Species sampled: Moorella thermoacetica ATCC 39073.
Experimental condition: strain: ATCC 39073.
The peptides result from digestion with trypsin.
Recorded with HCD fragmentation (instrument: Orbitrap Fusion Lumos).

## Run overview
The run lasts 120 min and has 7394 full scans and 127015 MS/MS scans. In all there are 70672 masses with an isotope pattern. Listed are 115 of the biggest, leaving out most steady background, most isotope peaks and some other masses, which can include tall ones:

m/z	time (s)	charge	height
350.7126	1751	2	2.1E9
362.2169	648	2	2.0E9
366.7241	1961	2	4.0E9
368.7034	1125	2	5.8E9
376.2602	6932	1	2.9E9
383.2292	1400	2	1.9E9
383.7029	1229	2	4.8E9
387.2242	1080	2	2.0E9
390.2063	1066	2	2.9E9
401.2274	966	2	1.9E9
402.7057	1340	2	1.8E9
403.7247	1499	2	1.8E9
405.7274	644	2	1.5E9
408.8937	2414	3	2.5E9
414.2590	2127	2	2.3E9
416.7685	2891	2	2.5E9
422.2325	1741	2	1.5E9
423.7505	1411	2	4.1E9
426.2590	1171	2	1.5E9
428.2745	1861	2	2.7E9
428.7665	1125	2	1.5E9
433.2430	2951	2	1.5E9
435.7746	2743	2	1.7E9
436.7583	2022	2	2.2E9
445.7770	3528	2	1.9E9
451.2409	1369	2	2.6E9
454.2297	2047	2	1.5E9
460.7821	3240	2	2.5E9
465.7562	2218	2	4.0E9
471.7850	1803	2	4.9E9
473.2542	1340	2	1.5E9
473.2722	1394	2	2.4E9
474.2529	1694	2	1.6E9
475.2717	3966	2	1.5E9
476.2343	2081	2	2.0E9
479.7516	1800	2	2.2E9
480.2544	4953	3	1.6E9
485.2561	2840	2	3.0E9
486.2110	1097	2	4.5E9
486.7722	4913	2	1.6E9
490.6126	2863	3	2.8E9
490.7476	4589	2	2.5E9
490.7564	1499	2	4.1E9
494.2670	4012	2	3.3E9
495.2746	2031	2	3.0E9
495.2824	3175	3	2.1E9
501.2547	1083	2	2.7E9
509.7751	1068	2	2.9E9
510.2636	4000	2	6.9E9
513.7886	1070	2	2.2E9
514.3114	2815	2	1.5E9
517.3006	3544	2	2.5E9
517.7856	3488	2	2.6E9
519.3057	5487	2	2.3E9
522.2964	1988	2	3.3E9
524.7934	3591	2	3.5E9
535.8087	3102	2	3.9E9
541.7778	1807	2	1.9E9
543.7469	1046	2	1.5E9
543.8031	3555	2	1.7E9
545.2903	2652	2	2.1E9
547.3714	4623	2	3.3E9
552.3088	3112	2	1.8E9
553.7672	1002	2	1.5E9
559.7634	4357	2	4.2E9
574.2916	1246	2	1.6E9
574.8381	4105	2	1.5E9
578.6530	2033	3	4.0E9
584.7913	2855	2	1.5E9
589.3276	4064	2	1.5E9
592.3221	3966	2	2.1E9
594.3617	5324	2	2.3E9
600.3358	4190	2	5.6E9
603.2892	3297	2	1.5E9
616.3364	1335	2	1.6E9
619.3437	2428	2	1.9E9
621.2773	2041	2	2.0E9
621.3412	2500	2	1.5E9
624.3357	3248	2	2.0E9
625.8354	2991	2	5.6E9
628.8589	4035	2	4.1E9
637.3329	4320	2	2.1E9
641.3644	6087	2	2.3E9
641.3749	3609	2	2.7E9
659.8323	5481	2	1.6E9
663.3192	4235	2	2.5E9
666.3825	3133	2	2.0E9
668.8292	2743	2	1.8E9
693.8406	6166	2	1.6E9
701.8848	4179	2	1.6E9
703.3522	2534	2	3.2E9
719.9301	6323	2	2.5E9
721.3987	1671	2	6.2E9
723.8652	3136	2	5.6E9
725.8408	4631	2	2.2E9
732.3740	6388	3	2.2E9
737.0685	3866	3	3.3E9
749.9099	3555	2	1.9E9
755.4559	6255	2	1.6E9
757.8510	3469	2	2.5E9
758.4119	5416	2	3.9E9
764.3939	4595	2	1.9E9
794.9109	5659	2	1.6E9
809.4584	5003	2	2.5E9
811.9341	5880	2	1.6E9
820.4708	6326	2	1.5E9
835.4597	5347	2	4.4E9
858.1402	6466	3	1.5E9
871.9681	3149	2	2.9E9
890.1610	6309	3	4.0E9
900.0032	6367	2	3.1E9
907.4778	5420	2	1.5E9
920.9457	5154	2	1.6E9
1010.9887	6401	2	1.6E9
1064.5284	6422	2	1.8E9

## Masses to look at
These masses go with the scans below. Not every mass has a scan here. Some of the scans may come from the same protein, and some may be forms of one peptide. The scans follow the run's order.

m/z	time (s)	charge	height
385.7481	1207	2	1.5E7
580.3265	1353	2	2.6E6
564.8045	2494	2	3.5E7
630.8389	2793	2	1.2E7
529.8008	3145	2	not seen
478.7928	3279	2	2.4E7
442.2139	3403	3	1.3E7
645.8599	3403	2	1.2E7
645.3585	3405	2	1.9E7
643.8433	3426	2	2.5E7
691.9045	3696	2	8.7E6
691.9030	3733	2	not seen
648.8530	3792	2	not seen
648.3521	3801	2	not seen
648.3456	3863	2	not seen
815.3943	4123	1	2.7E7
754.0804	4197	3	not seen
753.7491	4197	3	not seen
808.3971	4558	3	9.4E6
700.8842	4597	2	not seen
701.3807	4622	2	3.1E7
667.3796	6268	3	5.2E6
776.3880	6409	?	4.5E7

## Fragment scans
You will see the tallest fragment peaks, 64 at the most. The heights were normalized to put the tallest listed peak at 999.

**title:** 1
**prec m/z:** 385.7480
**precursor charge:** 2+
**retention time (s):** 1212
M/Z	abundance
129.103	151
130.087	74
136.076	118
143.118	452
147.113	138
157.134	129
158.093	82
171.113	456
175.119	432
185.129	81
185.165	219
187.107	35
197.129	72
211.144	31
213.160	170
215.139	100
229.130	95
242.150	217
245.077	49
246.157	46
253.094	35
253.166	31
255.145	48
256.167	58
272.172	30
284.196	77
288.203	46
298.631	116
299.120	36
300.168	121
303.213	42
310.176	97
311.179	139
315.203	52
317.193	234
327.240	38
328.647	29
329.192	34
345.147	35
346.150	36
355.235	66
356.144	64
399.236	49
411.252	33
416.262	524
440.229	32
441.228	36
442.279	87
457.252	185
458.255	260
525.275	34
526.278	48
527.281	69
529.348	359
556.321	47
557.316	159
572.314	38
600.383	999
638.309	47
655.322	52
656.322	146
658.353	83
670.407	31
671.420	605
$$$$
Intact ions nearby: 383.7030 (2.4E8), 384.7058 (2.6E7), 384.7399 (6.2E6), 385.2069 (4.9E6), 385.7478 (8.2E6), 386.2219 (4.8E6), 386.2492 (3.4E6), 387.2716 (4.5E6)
Ions assigned: 143.118 a(2) | 157.134 int AL-CO | 158.093 y(1)-NH3 | 171.113 b(2) | 175.119 y(1) | 185.129 int AL | 185.165 int LV-CO | 213.160 int LV | 229.130 y(2)-NH3 | 242.150 b(3) | 246.157 y(2) | 256.167 int AAL | 284.196 int ALV | 300.168 y(3)-NH3 | 317.193 y(3) | 327.240 a(4) | 355.235 b(4) | 399.236 y(4)-NH3 | 416.262 y(4) | 529.348 y(5) | 600.383 y(6) | 671.420 y(7)
What it could be:
1. VAALVAAR, confident, 99%

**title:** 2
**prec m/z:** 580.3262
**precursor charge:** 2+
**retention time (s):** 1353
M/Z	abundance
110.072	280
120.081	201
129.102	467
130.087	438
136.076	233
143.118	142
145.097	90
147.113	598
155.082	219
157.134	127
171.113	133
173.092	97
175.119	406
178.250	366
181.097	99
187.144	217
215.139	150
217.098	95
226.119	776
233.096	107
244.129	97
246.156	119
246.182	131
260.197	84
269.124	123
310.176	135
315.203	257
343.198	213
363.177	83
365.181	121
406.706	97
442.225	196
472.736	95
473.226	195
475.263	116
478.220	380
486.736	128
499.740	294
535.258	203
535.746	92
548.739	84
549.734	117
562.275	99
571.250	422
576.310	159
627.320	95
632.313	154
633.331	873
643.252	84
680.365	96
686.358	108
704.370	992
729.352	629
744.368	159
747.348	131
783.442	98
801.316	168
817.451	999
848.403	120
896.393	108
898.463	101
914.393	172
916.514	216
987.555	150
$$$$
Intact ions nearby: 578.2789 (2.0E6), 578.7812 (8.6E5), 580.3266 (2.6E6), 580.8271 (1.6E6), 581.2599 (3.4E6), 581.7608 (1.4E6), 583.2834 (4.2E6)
Ions assigned: -
What it could be: unknown

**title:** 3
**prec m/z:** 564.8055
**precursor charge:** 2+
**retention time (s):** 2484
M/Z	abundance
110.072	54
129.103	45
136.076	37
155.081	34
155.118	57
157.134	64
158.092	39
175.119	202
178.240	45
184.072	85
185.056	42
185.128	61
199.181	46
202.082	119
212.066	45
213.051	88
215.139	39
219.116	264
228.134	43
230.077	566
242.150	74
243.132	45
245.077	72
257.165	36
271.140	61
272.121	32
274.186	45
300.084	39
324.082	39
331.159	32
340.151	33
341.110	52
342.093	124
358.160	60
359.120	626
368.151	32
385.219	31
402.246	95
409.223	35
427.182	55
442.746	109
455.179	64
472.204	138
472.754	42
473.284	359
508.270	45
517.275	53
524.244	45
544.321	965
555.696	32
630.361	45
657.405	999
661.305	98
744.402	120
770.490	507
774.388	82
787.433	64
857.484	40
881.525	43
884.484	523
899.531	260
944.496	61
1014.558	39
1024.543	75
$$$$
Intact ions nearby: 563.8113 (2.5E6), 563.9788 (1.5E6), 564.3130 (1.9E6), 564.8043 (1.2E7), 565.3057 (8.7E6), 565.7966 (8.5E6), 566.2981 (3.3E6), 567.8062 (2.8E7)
Ions assigned: 157.134 int LA-CO | 158.092 y(1)-NH3 | 175.119 y(1) | 185.128 int LA | 202.082 a(2) | 212.066 b(2)-H2O | 213.051 b(2)-NH3 | 215.139 int EL-CO | 228.134 int QV | 230.077 b(2) | 243.132 int EL | 245.077 int DE | 271.140 int AAQ | 274.186 y(2) | 340.151 int DEL-H2O | 341.110 b(3)-H2O | 342.093 b(3)-NH3 | 358.160 int DEL | 359.120 b(3) | 385.219 y(3)-NH3 | 402.246 y(3) | 455.179 b(4)-NH3 | 472.204 b(4) | 473.284 y(4) | 544.321 y(5) | 657.405 y(6) | 770.490 y(7) | 881.525 y(8)-H2O | 899.531 y(8) | 1014.558 y(9)
What it could be:
1. NDELLAAQVR, confident, 99%

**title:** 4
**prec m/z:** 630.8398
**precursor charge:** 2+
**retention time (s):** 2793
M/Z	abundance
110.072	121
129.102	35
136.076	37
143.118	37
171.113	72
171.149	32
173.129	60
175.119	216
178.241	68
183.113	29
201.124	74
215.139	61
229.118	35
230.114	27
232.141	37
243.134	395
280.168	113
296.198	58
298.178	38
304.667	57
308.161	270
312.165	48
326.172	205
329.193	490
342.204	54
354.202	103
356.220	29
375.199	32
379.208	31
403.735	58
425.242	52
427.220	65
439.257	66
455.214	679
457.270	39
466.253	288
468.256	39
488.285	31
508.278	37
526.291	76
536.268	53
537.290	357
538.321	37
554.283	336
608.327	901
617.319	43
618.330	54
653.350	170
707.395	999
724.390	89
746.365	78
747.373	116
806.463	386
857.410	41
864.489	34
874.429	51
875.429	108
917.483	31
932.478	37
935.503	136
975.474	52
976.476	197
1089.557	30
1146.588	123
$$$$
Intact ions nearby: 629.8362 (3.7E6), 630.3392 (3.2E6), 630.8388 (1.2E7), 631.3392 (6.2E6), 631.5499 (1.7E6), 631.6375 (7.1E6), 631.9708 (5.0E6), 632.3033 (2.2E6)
Ions assigned: 110.072 imm H | 175.119 y(1) | 201.124 int EV-CO | 215.139 int TL | 229.118 int EV | 232.141 y(2) | 243.134 int LE | 298.178 a(3) | 304.667 y(6)++ | 308.161 b(3)-H2O | 312.165 y(3)-NH3 | 326.172 b(3) | 329.193 y(3) | 342.204 int LEV | 354.202 y(7)++ | 379.208 int VAAH | 403.735 y(8)++ | 427.220 a(4) | 455.214 b(4) | 466.253 y(4) | 468.256 y(9)++ | 526.291 a(5) | 536.268 b(5)-H2O | 537.290 y(5) | 554.283 b(5) | 608.327 y(6) | 653.350 b(6) | 707.395 y(7) | 724.390 b(7) | 806.463 y(8) | 932.478 b(9) | 935.503 y(9)
What it could be:
1. [Gln->pyro-Glu]-QTLEVVAAHPGR, confident, 99%
Probable second peptide in the scan: IGLTQEELAER/2 at m/z 629.84, with 171.113 b(2) | 375.199 y(3) | 488.285 y(4) | 746.365 y(6) | 874.429 y(7) | 975.474 y(8)

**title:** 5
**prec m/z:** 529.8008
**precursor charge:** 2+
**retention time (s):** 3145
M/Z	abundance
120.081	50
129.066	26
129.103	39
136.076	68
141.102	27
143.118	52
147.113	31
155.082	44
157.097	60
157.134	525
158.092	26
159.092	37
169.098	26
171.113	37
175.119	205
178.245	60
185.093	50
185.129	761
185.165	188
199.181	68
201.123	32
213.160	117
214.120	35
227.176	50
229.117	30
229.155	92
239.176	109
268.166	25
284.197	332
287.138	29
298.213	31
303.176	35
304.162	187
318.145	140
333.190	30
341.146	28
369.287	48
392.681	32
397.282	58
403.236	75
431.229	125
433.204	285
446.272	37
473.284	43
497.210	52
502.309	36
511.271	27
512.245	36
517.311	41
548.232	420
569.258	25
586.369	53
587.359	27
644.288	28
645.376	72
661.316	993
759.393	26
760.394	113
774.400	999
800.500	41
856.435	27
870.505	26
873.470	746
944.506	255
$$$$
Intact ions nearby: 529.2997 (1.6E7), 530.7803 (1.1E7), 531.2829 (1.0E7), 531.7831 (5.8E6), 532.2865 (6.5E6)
Ions assigned: 143.118 int AV-CO | 157.134 a(2) | 158.092 y(1)-NH3 | 171.113 int AV | 175.119 y(1) | 185.129 b(2) | 185.165 int VL-CO | 199.181 int LL-CO | 201.123 int LD-CO | 213.160 int VL | 227.176 int LL | 229.117 int LD | 284.197 b(3) | 287.138 y(2)-NH3 | 304.162 y(2) | 369.287 a(4) | 397.282 b(4) | 433.204 y(3) | 548.232 y(4) | 644.288 y(5)-NH3 | 661.316 y(5) | 774.400 y(6) | 856.435 y(7)-NH3 | 873.470 y(7) | 944.506 y(8)
What it could be:
1. LAVLLDEER as its M+1 isotope, confident, 99%

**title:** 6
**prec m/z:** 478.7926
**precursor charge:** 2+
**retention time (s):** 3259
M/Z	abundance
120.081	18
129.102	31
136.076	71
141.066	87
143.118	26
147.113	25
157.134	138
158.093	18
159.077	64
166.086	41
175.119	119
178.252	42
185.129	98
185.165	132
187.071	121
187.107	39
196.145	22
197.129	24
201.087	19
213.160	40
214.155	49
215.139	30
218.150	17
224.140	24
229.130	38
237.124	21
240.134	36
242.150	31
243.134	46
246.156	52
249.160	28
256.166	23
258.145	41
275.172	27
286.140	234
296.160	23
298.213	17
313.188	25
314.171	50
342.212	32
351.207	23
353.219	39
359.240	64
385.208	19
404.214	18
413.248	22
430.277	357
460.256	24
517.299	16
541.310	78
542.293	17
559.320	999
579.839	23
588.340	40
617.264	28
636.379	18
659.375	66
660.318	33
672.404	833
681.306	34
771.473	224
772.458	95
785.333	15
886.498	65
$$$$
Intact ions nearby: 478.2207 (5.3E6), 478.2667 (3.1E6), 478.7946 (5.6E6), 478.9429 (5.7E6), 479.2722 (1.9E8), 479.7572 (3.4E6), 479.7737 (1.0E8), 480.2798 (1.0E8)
Ions assigned: 129.102 y(1)-H2O | 147.113 y(1) | 157.134 a(2) | 185.129 b(2) | 187.107 y(2)-NH3 | 258.145 y(3)-NH3 | 275.172 y(3) | 298.213 b(3) | 404.214 y(4) | 517.299 y(5) | 588.340 y(6) | 659.375 y(7) | 772.458 y(8)
What it could be:
1. AILAALEAGK, probable, 90%
Probable second peptide in the scan: ADVIEALAR/2 at m/z 479.27, with 175.119 y(1) | 187.071 b(2) | 246.156 y(2) | 286.140 b(3) | 359.240 y(3) | 430.277 y(4) | 559.320 y(5) | 672.404 y(6) | 771.473 y(7) | 886.498 y(8)

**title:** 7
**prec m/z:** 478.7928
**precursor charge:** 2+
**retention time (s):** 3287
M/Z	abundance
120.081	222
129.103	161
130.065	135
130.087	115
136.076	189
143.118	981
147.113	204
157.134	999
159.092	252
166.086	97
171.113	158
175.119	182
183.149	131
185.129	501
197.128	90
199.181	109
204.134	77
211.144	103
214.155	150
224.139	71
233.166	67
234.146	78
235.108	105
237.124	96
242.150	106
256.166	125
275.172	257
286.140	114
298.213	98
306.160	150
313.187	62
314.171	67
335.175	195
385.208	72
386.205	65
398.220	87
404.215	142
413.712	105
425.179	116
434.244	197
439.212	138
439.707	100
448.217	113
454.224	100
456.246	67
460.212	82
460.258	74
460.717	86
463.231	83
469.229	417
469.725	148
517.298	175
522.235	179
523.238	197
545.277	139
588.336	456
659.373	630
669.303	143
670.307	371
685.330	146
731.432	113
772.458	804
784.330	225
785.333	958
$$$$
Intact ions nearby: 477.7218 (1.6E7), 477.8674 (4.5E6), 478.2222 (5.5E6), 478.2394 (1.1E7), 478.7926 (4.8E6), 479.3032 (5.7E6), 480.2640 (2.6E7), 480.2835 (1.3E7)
Same precursor as scan 6 and at about the same time. Recurring here: that scan's b(3), y(1), y(3), y(4), y(5), y(6), y(7) and y(8).
Ions assigned: 129.103 y(1)-H2O | 130.087 y(1)-NH3 | 147.113 y(1) | 157.134 a(2) | 185.129 b(2) | 204.134 y(2) | 256.166 int LAA | 275.172 y(3) | 298.213 b(3) | 314.171 int ALE | 385.208 int AALE | 386.205 y(4)-H2O | 404.215 y(4) | 517.298 y(5) | 588.336 y(6) | 659.373 y(7) | 772.458 y(8)
What it could be:
1. AILAALEAGK, confident, 99%
Probable second peptide in the scan: FLHTADWQVGMK/3 at m/z 478.24, with 335.175 y(3) | 398.220 b(3) | 434.244 y(4) | 685.330 b(6)

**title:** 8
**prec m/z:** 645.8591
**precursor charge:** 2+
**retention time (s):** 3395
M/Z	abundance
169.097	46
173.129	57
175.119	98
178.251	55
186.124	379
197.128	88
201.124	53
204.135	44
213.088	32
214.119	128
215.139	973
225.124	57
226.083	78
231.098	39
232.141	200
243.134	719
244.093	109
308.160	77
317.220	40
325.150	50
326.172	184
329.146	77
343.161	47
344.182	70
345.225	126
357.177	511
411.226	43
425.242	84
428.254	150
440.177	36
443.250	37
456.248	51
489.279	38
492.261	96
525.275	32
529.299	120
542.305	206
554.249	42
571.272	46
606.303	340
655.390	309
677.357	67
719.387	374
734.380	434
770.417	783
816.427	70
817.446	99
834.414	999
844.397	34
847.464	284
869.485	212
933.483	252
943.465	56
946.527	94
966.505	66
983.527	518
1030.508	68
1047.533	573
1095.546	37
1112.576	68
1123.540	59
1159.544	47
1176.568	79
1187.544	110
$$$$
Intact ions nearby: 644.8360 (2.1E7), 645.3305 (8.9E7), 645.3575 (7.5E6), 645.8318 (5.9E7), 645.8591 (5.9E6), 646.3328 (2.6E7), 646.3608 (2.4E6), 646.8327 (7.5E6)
Ions assigned: 175.119 y(1) | 215.139 a(2) | 225.124 b(2)-H2O | 232.141 y(2) | 243.134 b(2) | 326.172 b(3)-H2O | 344.182 b(3) | 345.225 y(3) | 425.242 b(4)-H2O | 443.250 b(4) | 489.279 y(5) | 677.357 y(7) | 734.380 y(8) | 847.464 y(9) | 946.527 y(10)
What it could be:
1. EITVLGSTGSIGR as its M+1 isotope, confident, 99%

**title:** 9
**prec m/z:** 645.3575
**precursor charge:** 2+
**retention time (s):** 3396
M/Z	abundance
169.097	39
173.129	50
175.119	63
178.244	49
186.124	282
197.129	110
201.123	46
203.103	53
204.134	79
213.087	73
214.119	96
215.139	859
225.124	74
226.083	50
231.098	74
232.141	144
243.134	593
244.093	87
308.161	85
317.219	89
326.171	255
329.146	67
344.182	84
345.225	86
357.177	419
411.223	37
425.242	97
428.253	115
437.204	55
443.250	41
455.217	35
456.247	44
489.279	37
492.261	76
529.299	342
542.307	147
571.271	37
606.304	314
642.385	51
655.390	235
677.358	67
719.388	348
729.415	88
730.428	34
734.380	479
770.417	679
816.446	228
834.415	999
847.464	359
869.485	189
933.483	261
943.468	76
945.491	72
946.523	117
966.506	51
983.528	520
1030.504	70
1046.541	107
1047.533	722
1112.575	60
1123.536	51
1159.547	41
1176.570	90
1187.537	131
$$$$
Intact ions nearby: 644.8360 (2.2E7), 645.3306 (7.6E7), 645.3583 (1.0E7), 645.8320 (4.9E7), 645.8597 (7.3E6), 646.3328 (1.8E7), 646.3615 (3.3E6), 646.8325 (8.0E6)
Ions assigned: 175.119 y(1) | 215.139 a(2) | 225.124 b(2)-H2O | 232.141 y(2) | 243.134 b(2) | 326.171 b(3)-H2O | 344.182 b(3) | 345.225 y(3) | 425.242 b(4)-H2O | 443.250 b(4) | 489.279 y(5) | 677.358 y(7) | 734.380 y(8) | 847.464 y(9) | 945.491 b(10)
What it could be:
1. EITVLGSTGSIGR, confident, 99%
Probable second peptide in the scan: LENVDLNM[Oxidation]LGR/2 at m/z 645.33, with 357.177 b(3) | 456.247 b(4) | 492.261 y(4) | 571.271 b(5) | 606.304 y(5) | 719.388 y(6) | 834.415 y(7) | 933.483 y(8) | 1047.533 y(9) | 1176.570 y(10)

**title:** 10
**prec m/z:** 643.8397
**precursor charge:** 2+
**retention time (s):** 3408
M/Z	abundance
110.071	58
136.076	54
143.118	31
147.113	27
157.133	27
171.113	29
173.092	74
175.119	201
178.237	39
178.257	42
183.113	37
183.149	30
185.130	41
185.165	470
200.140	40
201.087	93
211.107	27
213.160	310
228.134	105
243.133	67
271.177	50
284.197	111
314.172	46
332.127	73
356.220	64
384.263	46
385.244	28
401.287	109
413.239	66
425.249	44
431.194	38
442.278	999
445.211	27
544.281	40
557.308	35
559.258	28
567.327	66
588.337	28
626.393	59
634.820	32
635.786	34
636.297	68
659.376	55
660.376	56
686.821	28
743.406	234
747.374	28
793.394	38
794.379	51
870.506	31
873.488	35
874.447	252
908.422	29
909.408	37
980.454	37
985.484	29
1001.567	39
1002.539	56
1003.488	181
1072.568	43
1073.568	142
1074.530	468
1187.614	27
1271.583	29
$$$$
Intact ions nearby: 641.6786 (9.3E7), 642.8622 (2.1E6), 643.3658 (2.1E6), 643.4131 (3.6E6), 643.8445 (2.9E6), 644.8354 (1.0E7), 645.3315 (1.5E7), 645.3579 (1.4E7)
Ions assigned: 143.118 int GI-CO | 157.133 int LA-CO | 171.113 int GI | 173.092 int AE-CO | 175.119 y(1) | 185.130 int LA | 185.165 a(2) | 201.087 int AE | 213.160 b(2) | 271.177 y(2)-NH3 | 284.197 b(3) | 314.172 int LAE | 332.127 int AEM | 385.244 a(4) | 413.239 b(4) | 425.249 y(4)-NH3 | 431.194 int AEMV | 442.278 y(4) | 445.211 int LAEM | 544.281 b(5) | 557.308 y(5) | 743.406 y(7) | 874.447 y(8) | 985.484 y(9)-H2O | 1003.488 y(9) | 1074.530 y(10) | 1187.614 y(11)
What it could be:
1. VLAEMVSDPGIR, probable, 90%

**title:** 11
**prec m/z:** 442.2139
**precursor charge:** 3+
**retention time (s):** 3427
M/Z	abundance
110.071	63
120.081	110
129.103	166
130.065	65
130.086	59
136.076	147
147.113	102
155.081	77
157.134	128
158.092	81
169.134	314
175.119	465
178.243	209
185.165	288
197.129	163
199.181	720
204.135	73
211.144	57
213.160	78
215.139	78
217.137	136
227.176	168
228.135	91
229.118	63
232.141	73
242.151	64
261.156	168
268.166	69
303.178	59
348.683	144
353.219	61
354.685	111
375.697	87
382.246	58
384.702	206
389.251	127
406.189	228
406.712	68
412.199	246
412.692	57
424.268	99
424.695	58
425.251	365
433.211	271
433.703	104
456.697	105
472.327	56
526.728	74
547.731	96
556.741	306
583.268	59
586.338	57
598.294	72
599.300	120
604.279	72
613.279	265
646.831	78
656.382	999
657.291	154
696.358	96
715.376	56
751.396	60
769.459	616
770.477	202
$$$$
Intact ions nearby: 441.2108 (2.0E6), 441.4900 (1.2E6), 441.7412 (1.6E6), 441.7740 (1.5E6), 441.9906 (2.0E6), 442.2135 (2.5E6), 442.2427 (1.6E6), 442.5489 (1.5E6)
Ions assigned: 158.092 y(1)-NH3 | 175.119 y(1) | 185.165 a(2) | 213.160 b(2) | 268.166 int PGI | 424.268 y(4)-H2O | 425.251 y(4)-NH3 | 456.697 y(8)++ | 547.731 y(10)-H2O++ | 556.741 y(10)++ | 604.279 y(11)-H2O++ | 613.279 y(11)++
What it could be:
1. VLAEMVSDPGIR + a calcium ion in place of two protons (+37.947 Da) (site open), unlikely, 25%
2. anything else, likely, 75%

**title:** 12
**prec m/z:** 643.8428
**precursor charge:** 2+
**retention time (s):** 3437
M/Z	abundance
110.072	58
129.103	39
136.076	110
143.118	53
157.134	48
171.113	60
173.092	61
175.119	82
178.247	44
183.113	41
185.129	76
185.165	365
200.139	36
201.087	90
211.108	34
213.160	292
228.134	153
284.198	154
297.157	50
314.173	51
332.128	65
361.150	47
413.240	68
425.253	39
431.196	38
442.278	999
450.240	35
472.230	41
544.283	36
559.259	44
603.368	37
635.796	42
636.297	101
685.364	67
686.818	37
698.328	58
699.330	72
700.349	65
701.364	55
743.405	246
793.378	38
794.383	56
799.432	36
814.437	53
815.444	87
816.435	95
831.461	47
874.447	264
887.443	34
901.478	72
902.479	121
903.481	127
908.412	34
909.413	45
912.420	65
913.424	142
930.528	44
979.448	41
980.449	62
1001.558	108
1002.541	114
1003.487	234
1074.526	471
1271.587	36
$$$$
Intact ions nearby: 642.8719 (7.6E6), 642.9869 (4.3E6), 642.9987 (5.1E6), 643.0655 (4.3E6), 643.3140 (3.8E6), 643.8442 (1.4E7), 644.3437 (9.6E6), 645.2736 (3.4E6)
The same precursor as scan 10 and at about the same time. Recurring here: scan 10's b(4), b(5), y(1), y(4), y(7), y(8), y(9) and y(10).
Ions assigned: 143.118 int GI-CO | 157.134 int LA-CO | 171.113 int GI | 173.092 int AE-CO | 175.119 y(1) | 185.129 int LA | 185.165 a(2) | 201.087 int AE | 213.160 b(2) | 284.198 b(3) | 314.173 int LAE | 332.128 int AEM | 413.240 b(4) | 425.253 y(4)-NH3 | 431.196 int AEMV | 442.278 y(4) | 544.283 b(5) | 743.405 y(7) | 874.447 y(8) | 1003.487 y(9) | 1074.526 y(10)
What it could be:
1. VLAEMVSDPGIR, confident, 99%
Probable second peptide in the scan: REWPEVDITVSHEISK/3 at m/z 642.33, with 472.230 b(3) | 698.328 b(5) | 799.432 y(7) | 912.420 b(7)

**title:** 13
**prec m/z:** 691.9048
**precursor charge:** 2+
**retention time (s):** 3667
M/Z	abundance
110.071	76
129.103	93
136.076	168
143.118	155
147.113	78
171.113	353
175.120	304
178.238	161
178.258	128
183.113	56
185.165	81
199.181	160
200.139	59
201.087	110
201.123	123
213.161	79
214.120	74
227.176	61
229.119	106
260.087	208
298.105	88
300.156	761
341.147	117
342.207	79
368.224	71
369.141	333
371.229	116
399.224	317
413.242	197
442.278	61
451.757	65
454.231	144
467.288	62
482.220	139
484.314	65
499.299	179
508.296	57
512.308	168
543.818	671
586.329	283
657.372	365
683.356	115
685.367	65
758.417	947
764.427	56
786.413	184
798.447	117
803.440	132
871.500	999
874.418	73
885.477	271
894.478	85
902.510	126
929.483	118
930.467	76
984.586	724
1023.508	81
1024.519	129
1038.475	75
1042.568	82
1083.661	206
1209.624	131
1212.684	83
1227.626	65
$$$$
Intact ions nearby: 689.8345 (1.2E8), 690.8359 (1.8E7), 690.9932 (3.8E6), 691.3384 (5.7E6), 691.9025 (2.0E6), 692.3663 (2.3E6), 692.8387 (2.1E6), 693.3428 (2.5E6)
Ions assigned: 143.118 a(2) | 171.113 b(2) | 175.120 y(1) | 185.165 int VI-CO | 199.181 int II-CO | 201.087 int AE | 201.123 int EV-CO | 213.161 int VI | 227.176 int II | 229.119 int EV | 300.156 b(3) | 371.229 a(4) | 399.224 b(4) | 413.242 int AEVI | 442.278 y(4) | 484.314 a(5) | 499.299 y(5) | 512.308 b(5) | 586.329 y(6) | 657.372 y(7) | 758.417 y(8) | 871.500 y(9) | 984.586 y(10) | 1083.661 y(11)
What it could be:
1. VAEVIITASGGPLR, confident, 99%

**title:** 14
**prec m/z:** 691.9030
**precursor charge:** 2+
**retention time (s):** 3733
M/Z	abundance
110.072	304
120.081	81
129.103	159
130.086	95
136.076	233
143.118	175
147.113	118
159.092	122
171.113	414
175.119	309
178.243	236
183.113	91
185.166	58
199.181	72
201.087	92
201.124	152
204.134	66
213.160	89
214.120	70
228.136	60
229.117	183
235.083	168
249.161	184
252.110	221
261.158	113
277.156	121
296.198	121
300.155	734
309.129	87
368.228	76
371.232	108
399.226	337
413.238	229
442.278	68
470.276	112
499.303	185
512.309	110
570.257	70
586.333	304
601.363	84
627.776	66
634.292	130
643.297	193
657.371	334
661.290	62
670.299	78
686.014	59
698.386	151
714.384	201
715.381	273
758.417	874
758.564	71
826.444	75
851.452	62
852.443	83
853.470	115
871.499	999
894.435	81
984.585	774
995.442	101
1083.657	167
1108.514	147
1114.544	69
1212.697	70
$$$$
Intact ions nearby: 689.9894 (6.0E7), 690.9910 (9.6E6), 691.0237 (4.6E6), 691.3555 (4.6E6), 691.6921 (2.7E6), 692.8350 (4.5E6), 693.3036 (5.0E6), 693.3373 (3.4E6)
The same precursor as scan 13. Recurring here: scan 13's y(4), y(5), y(6), y(7), y(8), y(9), y(10) and y(11).
Ions assigned: 143.118 a(2) | 171.113 b(2) | 175.119 y(1) | 185.166 int VI-CO | 201.087 int AE | 201.124 int EV-CO | 213.160 int VI | 229.117 int EV | 300.155 b(3) | 368.228 y(3)-NH3 | 371.232 a(4) | 399.226 b(4) | 413.238 int AEVI | 442.278 y(4) | 499.303 y(5) | 512.309 b(5) | 586.333 y(6) | 657.371 y(7) | 758.417 y(8) | 871.499 y(9) | 984.585 y(10) | 1083.657 y(11) | 1212.697 y(12)
What it could be:
1. VAEVIITASGGPLR, confident, 99%

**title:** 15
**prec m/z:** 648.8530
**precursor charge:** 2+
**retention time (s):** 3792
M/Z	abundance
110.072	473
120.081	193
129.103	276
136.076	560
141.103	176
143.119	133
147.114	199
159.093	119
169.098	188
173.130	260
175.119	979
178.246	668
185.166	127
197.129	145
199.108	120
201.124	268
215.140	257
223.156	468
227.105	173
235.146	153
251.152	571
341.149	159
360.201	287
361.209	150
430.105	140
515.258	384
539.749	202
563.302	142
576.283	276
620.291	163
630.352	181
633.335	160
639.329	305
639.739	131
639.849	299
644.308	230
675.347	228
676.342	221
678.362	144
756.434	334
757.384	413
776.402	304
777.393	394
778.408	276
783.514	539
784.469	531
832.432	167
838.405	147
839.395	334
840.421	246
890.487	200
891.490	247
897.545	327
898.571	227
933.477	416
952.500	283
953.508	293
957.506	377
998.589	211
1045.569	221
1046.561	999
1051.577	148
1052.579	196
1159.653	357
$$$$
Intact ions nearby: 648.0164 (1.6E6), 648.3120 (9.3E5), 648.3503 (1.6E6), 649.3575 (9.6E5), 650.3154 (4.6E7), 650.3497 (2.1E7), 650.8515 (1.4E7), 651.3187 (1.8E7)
Ions assigned: 143.119 a(2) | 175.119 y(1) | 515.258 y(5) | 563.302 y(11)++ | 639.849 p-NH3++ | 644.308 y(6) | 757.384 y(7) | 957.506 y(9)
What it could be:
1. GLPASILEPAGDR as its M+1 isotope, probable, 95%

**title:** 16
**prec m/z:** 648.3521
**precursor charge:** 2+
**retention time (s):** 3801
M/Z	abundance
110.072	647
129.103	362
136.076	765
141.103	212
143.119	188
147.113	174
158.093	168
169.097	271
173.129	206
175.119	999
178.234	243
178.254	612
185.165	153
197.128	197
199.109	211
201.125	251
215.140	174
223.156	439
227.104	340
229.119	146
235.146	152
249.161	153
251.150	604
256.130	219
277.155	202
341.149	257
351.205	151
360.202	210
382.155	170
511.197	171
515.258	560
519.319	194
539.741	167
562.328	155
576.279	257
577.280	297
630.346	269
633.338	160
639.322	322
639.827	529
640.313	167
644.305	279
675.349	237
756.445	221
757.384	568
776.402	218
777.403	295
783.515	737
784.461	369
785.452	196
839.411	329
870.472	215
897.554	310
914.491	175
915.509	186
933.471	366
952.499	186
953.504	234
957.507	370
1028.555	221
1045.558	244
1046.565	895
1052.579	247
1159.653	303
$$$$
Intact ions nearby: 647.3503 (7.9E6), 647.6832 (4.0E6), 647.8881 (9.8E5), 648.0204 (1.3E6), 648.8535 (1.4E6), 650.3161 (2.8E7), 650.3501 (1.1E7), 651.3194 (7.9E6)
Ions assigned: 143.119 a(2) | 158.093 y(1)-NH3 | 175.119 y(1) | 256.130 int PAS | 341.149 int PAGD | 515.258 y(5) | 644.305 y(6) | 757.384 y(7) | 870.472 y(8) | 957.507 y(9) | 1028.555 y(10)
What it could be:
1. GLPASILEPAGDR, confident, 99%

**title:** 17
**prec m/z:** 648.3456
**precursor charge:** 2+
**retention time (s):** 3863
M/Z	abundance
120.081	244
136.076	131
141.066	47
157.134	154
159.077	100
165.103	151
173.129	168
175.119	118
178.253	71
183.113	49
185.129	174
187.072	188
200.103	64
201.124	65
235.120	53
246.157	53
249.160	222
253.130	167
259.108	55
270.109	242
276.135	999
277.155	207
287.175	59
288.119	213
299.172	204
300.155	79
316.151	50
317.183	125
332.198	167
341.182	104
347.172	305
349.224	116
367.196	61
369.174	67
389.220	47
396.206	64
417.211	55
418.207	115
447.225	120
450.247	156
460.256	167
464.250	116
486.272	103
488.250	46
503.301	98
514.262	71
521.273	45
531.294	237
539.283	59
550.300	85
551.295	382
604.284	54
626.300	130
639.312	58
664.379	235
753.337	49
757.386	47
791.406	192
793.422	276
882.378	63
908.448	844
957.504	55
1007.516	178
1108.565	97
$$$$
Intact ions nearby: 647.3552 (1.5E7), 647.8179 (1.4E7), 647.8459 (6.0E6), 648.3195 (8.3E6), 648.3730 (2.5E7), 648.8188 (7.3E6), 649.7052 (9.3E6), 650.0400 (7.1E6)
Ions assigned: 175.119 y(1) | 347.172 y(3) | 418.207 y(4) | 757.386 y(7) | 957.504 y(9) | 1108.565 y(11)-NH3
What it could be:
1. GLPASILEPAGDR, possible, 50%
2. anything else, possible, 50%

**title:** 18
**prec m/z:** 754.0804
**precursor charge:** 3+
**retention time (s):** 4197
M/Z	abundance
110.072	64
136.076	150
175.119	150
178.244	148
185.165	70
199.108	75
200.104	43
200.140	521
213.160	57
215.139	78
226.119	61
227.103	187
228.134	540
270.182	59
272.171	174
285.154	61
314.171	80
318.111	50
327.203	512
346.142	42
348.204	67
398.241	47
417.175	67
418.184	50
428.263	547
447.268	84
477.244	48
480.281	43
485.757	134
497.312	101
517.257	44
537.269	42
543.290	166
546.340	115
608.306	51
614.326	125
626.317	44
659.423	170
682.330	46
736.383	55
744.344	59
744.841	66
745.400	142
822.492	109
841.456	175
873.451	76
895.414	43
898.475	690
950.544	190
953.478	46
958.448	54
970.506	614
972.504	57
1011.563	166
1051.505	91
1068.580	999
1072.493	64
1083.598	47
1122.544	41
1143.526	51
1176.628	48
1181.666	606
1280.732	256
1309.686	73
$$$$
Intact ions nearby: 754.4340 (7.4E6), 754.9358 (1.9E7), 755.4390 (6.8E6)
Ions assigned: 110.072 imm H | 136.076 imm Y | 175.119 y(1) | 285.154 int GNI | 348.204 b(3) | 447.268 b(4) | 477.244 y(9)-NH3++ | 485.757 y(9)++ | 546.340 b(5) | 614.326 y(6)-NH3 | 659.423 b(6) | 745.400 y(7) | 822.492 b(7) | 873.451 y(8) | 898.475 y(16)-NH3++ | 950.544 b(8) | 953.478 y(9)-NH3 | 970.506 y(9) | 1083.598 y(10) | 1176.628 b(10) | 1309.686 y(12)
What it could be:
1. PLHVVLYQPEIPQNTGNIAR as its M+1 isotope, confident, 99%

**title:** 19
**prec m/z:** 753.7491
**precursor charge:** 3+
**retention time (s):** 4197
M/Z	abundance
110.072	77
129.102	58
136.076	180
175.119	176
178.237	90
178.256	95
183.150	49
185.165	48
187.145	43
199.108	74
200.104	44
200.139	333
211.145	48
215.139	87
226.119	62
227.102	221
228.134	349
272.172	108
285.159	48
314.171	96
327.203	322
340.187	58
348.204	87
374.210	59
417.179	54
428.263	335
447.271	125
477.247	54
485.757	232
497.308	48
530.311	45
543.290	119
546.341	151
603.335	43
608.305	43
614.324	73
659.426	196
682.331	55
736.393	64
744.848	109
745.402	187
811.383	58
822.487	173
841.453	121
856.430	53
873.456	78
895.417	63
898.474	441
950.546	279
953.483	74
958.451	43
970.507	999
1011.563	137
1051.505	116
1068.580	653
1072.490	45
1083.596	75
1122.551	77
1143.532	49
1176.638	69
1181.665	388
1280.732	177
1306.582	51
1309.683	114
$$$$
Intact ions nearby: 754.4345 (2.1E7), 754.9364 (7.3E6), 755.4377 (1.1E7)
Ions assigned: 110.072 imm H | 136.076 imm Y | 175.119 y(1) | 183.150 a(2) | 199.108 int PE-CO | 200.139 int NI-CO | 211.145 b(2) | 226.119 int QP | 227.102 int PE | 228.134 int NI | 285.159 int GNI | 340.187 int PEI | 348.204 b(3) | 447.271 b(4) | 477.247 y(9)-NH3++ | 485.757 y(9)++ | 530.311 y(5) | 546.341 b(5) | 614.324 y(6)-NH3 | 659.426 b(6) | 745.402 y(7) | 822.487 b(7) | 856.430 y(8)-NH3 | 873.456 y(8) | 898.474 y(16)-NH3++ | 950.546 b(8) | 953.483 y(9)-NH3 | 970.507 y(9) | 1083.596 y(10) | 1176.638 b(10) | 1309.683 y(12)
What it could be:
1. PLHVVLYQPEIPQNTGNIAR, confident, 99%

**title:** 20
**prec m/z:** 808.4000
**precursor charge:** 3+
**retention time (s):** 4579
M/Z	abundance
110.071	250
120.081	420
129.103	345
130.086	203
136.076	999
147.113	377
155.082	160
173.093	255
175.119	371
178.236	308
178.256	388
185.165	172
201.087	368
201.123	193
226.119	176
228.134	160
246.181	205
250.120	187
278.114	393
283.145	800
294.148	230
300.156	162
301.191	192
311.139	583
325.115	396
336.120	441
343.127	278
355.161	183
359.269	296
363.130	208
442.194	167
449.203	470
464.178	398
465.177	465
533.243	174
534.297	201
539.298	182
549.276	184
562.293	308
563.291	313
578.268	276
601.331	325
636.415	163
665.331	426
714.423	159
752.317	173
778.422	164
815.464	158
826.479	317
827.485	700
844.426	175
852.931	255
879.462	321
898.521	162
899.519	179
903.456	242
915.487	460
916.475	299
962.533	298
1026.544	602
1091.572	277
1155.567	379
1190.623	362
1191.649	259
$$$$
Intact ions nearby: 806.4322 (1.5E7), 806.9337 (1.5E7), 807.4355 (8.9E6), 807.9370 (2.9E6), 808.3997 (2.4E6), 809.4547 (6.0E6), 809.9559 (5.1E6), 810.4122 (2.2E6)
Ions assigned: 110.071 imm H | 129.103 y(1)-H2O | 130.086 y(1)-NH3 | 147.113 y(1) | 173.093 a(2) | 201.087 b(2) | 301.191 y(3) | 844.426 y(15)-NH3++ | 852.931 y(15)++ | 903.456 y(16)++
What it could be:
1. AEMANVTPEQALNHPTWVMGPK as its M+2 isotope, probable, 85%
2. anything else, unlikely, 15%

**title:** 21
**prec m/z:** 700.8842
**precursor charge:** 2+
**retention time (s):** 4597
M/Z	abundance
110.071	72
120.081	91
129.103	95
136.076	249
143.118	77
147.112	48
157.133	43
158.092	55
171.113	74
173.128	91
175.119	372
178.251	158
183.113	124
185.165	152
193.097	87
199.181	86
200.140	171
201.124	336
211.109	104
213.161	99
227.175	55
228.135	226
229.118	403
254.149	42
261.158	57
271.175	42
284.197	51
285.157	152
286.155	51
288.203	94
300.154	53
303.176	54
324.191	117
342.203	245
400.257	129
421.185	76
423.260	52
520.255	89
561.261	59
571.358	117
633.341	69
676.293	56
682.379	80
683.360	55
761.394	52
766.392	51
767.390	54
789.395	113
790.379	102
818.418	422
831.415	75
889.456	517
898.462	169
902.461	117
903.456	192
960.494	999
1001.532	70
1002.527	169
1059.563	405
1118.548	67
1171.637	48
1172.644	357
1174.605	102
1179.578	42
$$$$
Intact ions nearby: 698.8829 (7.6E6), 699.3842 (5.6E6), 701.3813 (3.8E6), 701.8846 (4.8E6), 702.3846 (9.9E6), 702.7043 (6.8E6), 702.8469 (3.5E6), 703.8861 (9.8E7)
Ions assigned: 143.118 int VA-CO | 158.092 y(1)-NH3 | 171.113 int VA | 175.119 y(1) | 185.165 int VL-CO | 201.124 a(2) | 211.109 b(2)-H2O | 213.161 int VL | 229.118 b(2) | 284.197 int LVA | 324.191 b(3)-H2O | 342.203 b(3) | 421.185 y(3) | 423.260 b(4)-H2O | 520.255 y(4) | 633.341 y(5) | 761.394 y(6) | 818.418 y(7) | 889.456 y(8) | 960.494 y(9) | 1059.563 y(10) | 1172.644 y(11)
What it could be:
1. EVLVAAGQLVMDR, confident, 99%

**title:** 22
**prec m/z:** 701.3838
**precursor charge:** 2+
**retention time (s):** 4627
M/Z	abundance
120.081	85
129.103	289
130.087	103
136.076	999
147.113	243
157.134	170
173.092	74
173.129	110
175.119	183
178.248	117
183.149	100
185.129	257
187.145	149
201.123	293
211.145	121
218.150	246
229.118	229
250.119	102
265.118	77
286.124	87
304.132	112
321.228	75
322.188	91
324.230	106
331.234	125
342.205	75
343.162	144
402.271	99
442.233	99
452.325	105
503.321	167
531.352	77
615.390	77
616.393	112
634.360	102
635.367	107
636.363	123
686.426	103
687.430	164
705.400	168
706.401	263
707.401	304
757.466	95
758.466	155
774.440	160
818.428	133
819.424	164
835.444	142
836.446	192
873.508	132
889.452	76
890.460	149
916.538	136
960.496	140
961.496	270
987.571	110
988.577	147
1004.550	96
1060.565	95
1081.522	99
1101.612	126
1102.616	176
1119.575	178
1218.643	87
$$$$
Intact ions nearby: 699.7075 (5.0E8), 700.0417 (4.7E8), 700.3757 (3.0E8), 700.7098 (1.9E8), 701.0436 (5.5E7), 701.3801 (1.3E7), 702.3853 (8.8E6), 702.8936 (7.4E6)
Ions assigned: 175.119 y(1) | 201.123 a(2) | 229.118 b(2) | 342.205 b(3) | 636.363 y(12)++ | 818.428 y(7) | 819.424 y(7) M+1 | 889.452 y(8) | 890.460 y(8) M+1 | 960.496 y(9) | 961.496 y(9) M+1
What it could be:
1. EVLVAAGQLVMDR as its M+1 isotope, probable, 90%

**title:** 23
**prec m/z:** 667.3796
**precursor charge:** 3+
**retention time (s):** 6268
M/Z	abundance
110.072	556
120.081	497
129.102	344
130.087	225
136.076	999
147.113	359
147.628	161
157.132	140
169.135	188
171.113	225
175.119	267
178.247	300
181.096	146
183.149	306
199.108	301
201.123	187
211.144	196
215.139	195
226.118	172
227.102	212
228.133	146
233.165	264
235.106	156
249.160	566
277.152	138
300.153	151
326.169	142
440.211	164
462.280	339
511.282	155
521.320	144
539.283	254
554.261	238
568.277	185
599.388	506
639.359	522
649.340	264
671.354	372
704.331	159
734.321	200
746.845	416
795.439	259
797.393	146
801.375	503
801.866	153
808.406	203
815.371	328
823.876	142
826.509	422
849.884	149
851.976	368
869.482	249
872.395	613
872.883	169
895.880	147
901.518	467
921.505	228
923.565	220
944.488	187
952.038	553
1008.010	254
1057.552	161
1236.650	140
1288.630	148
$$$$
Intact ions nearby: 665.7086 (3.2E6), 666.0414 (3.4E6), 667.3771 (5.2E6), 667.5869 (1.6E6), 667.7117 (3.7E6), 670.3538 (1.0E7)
Ions assigned: -
What it could be: unknown

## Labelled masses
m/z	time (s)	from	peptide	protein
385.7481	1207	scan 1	VAALVAAR	dxr
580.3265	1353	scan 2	no label	-
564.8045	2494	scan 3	NDELLAAQVR	dxr
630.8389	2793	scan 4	[Gln->pyro-Glu]-QTLEVVAAHPGR	dxr
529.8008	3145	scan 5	LAVLLDEER as its M+1 isotope	dxr
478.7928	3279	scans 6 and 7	AILAALEAGK	dxr
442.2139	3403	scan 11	VLAEMVSDPGIR and a calcium ion in place of two protons (+37.947 Da), position not fixed by the fragments (only a guess)	dxr, if the peptide is right
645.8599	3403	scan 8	EITVLGSTGSIGR as its M+1 isotope	dxr
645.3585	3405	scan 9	EITVLGSTGSIGR	dxr
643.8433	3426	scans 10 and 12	VLAEMVSDPGIR	dxr
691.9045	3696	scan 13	VAEVIITASGGPLR	dxr
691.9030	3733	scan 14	VAEVIITASGGPLR	dxr
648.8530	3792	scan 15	GLPASILEPAGDR as its M+1 isotope	Putative tRNA (cytidine(34)-2'-O)-methyltransferase (Q2RHA9)
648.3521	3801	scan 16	GLPASILEPAGDR	Putative tRNA (cytidine(34)-2'-O)-methyltransferase (Q2RHA9)
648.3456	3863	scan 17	GLPASILEPAGDR (only a guess)	Putative tRNA (cytidine(34)-2'-O)-methyltransferase (Q2RHA9), if the peptide is right
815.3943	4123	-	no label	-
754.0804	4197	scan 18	PLHVVLYQPEIPQNTGNIAR as its M+1 isotope	Putative tRNA (cytidine(34)-2'-O)-methyltransferase (Q2RHA9)
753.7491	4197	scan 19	PLHVVLYQPEIPQNTGNIAR	Putative tRNA (cytidine(34)-2'-O)-methyltransferase (Q2RHA9)
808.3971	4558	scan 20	AEMANVTPEQALNHPTWVMGPK as its M+2 isotope	dxr
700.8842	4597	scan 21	EVLVAAGQLVMDR	dxr
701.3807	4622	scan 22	EVLVAAGQLVMDR as its M+1 isotope	dxr
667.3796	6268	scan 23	no label	-
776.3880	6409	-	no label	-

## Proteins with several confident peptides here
- Scans 1, 3, 4, 5, 6, 7, 8, 9, 10, 12, 13, 14, 20, 21 and 22: 10 peptides of 1-deoxy-D-xylulose 5-phosphate reductoisomerase (dxr, Q2RJN4). These scans cover residues 4-28, 31-48, 54-62, 65-76, 108-117, 125-137, 165-178 and 183-204 of its 385 residues. Scan 11 may belong here too.
- Scans 15, 16, 18 and 19: 2 peptides of Putative tRNA (cytidine(34)-2'-O)-methyltransferase (Moth_1880, Q2RHA9). These scans cover residues 2-21 and 106-118 of its 155 residues. Scan 17 may belong here too.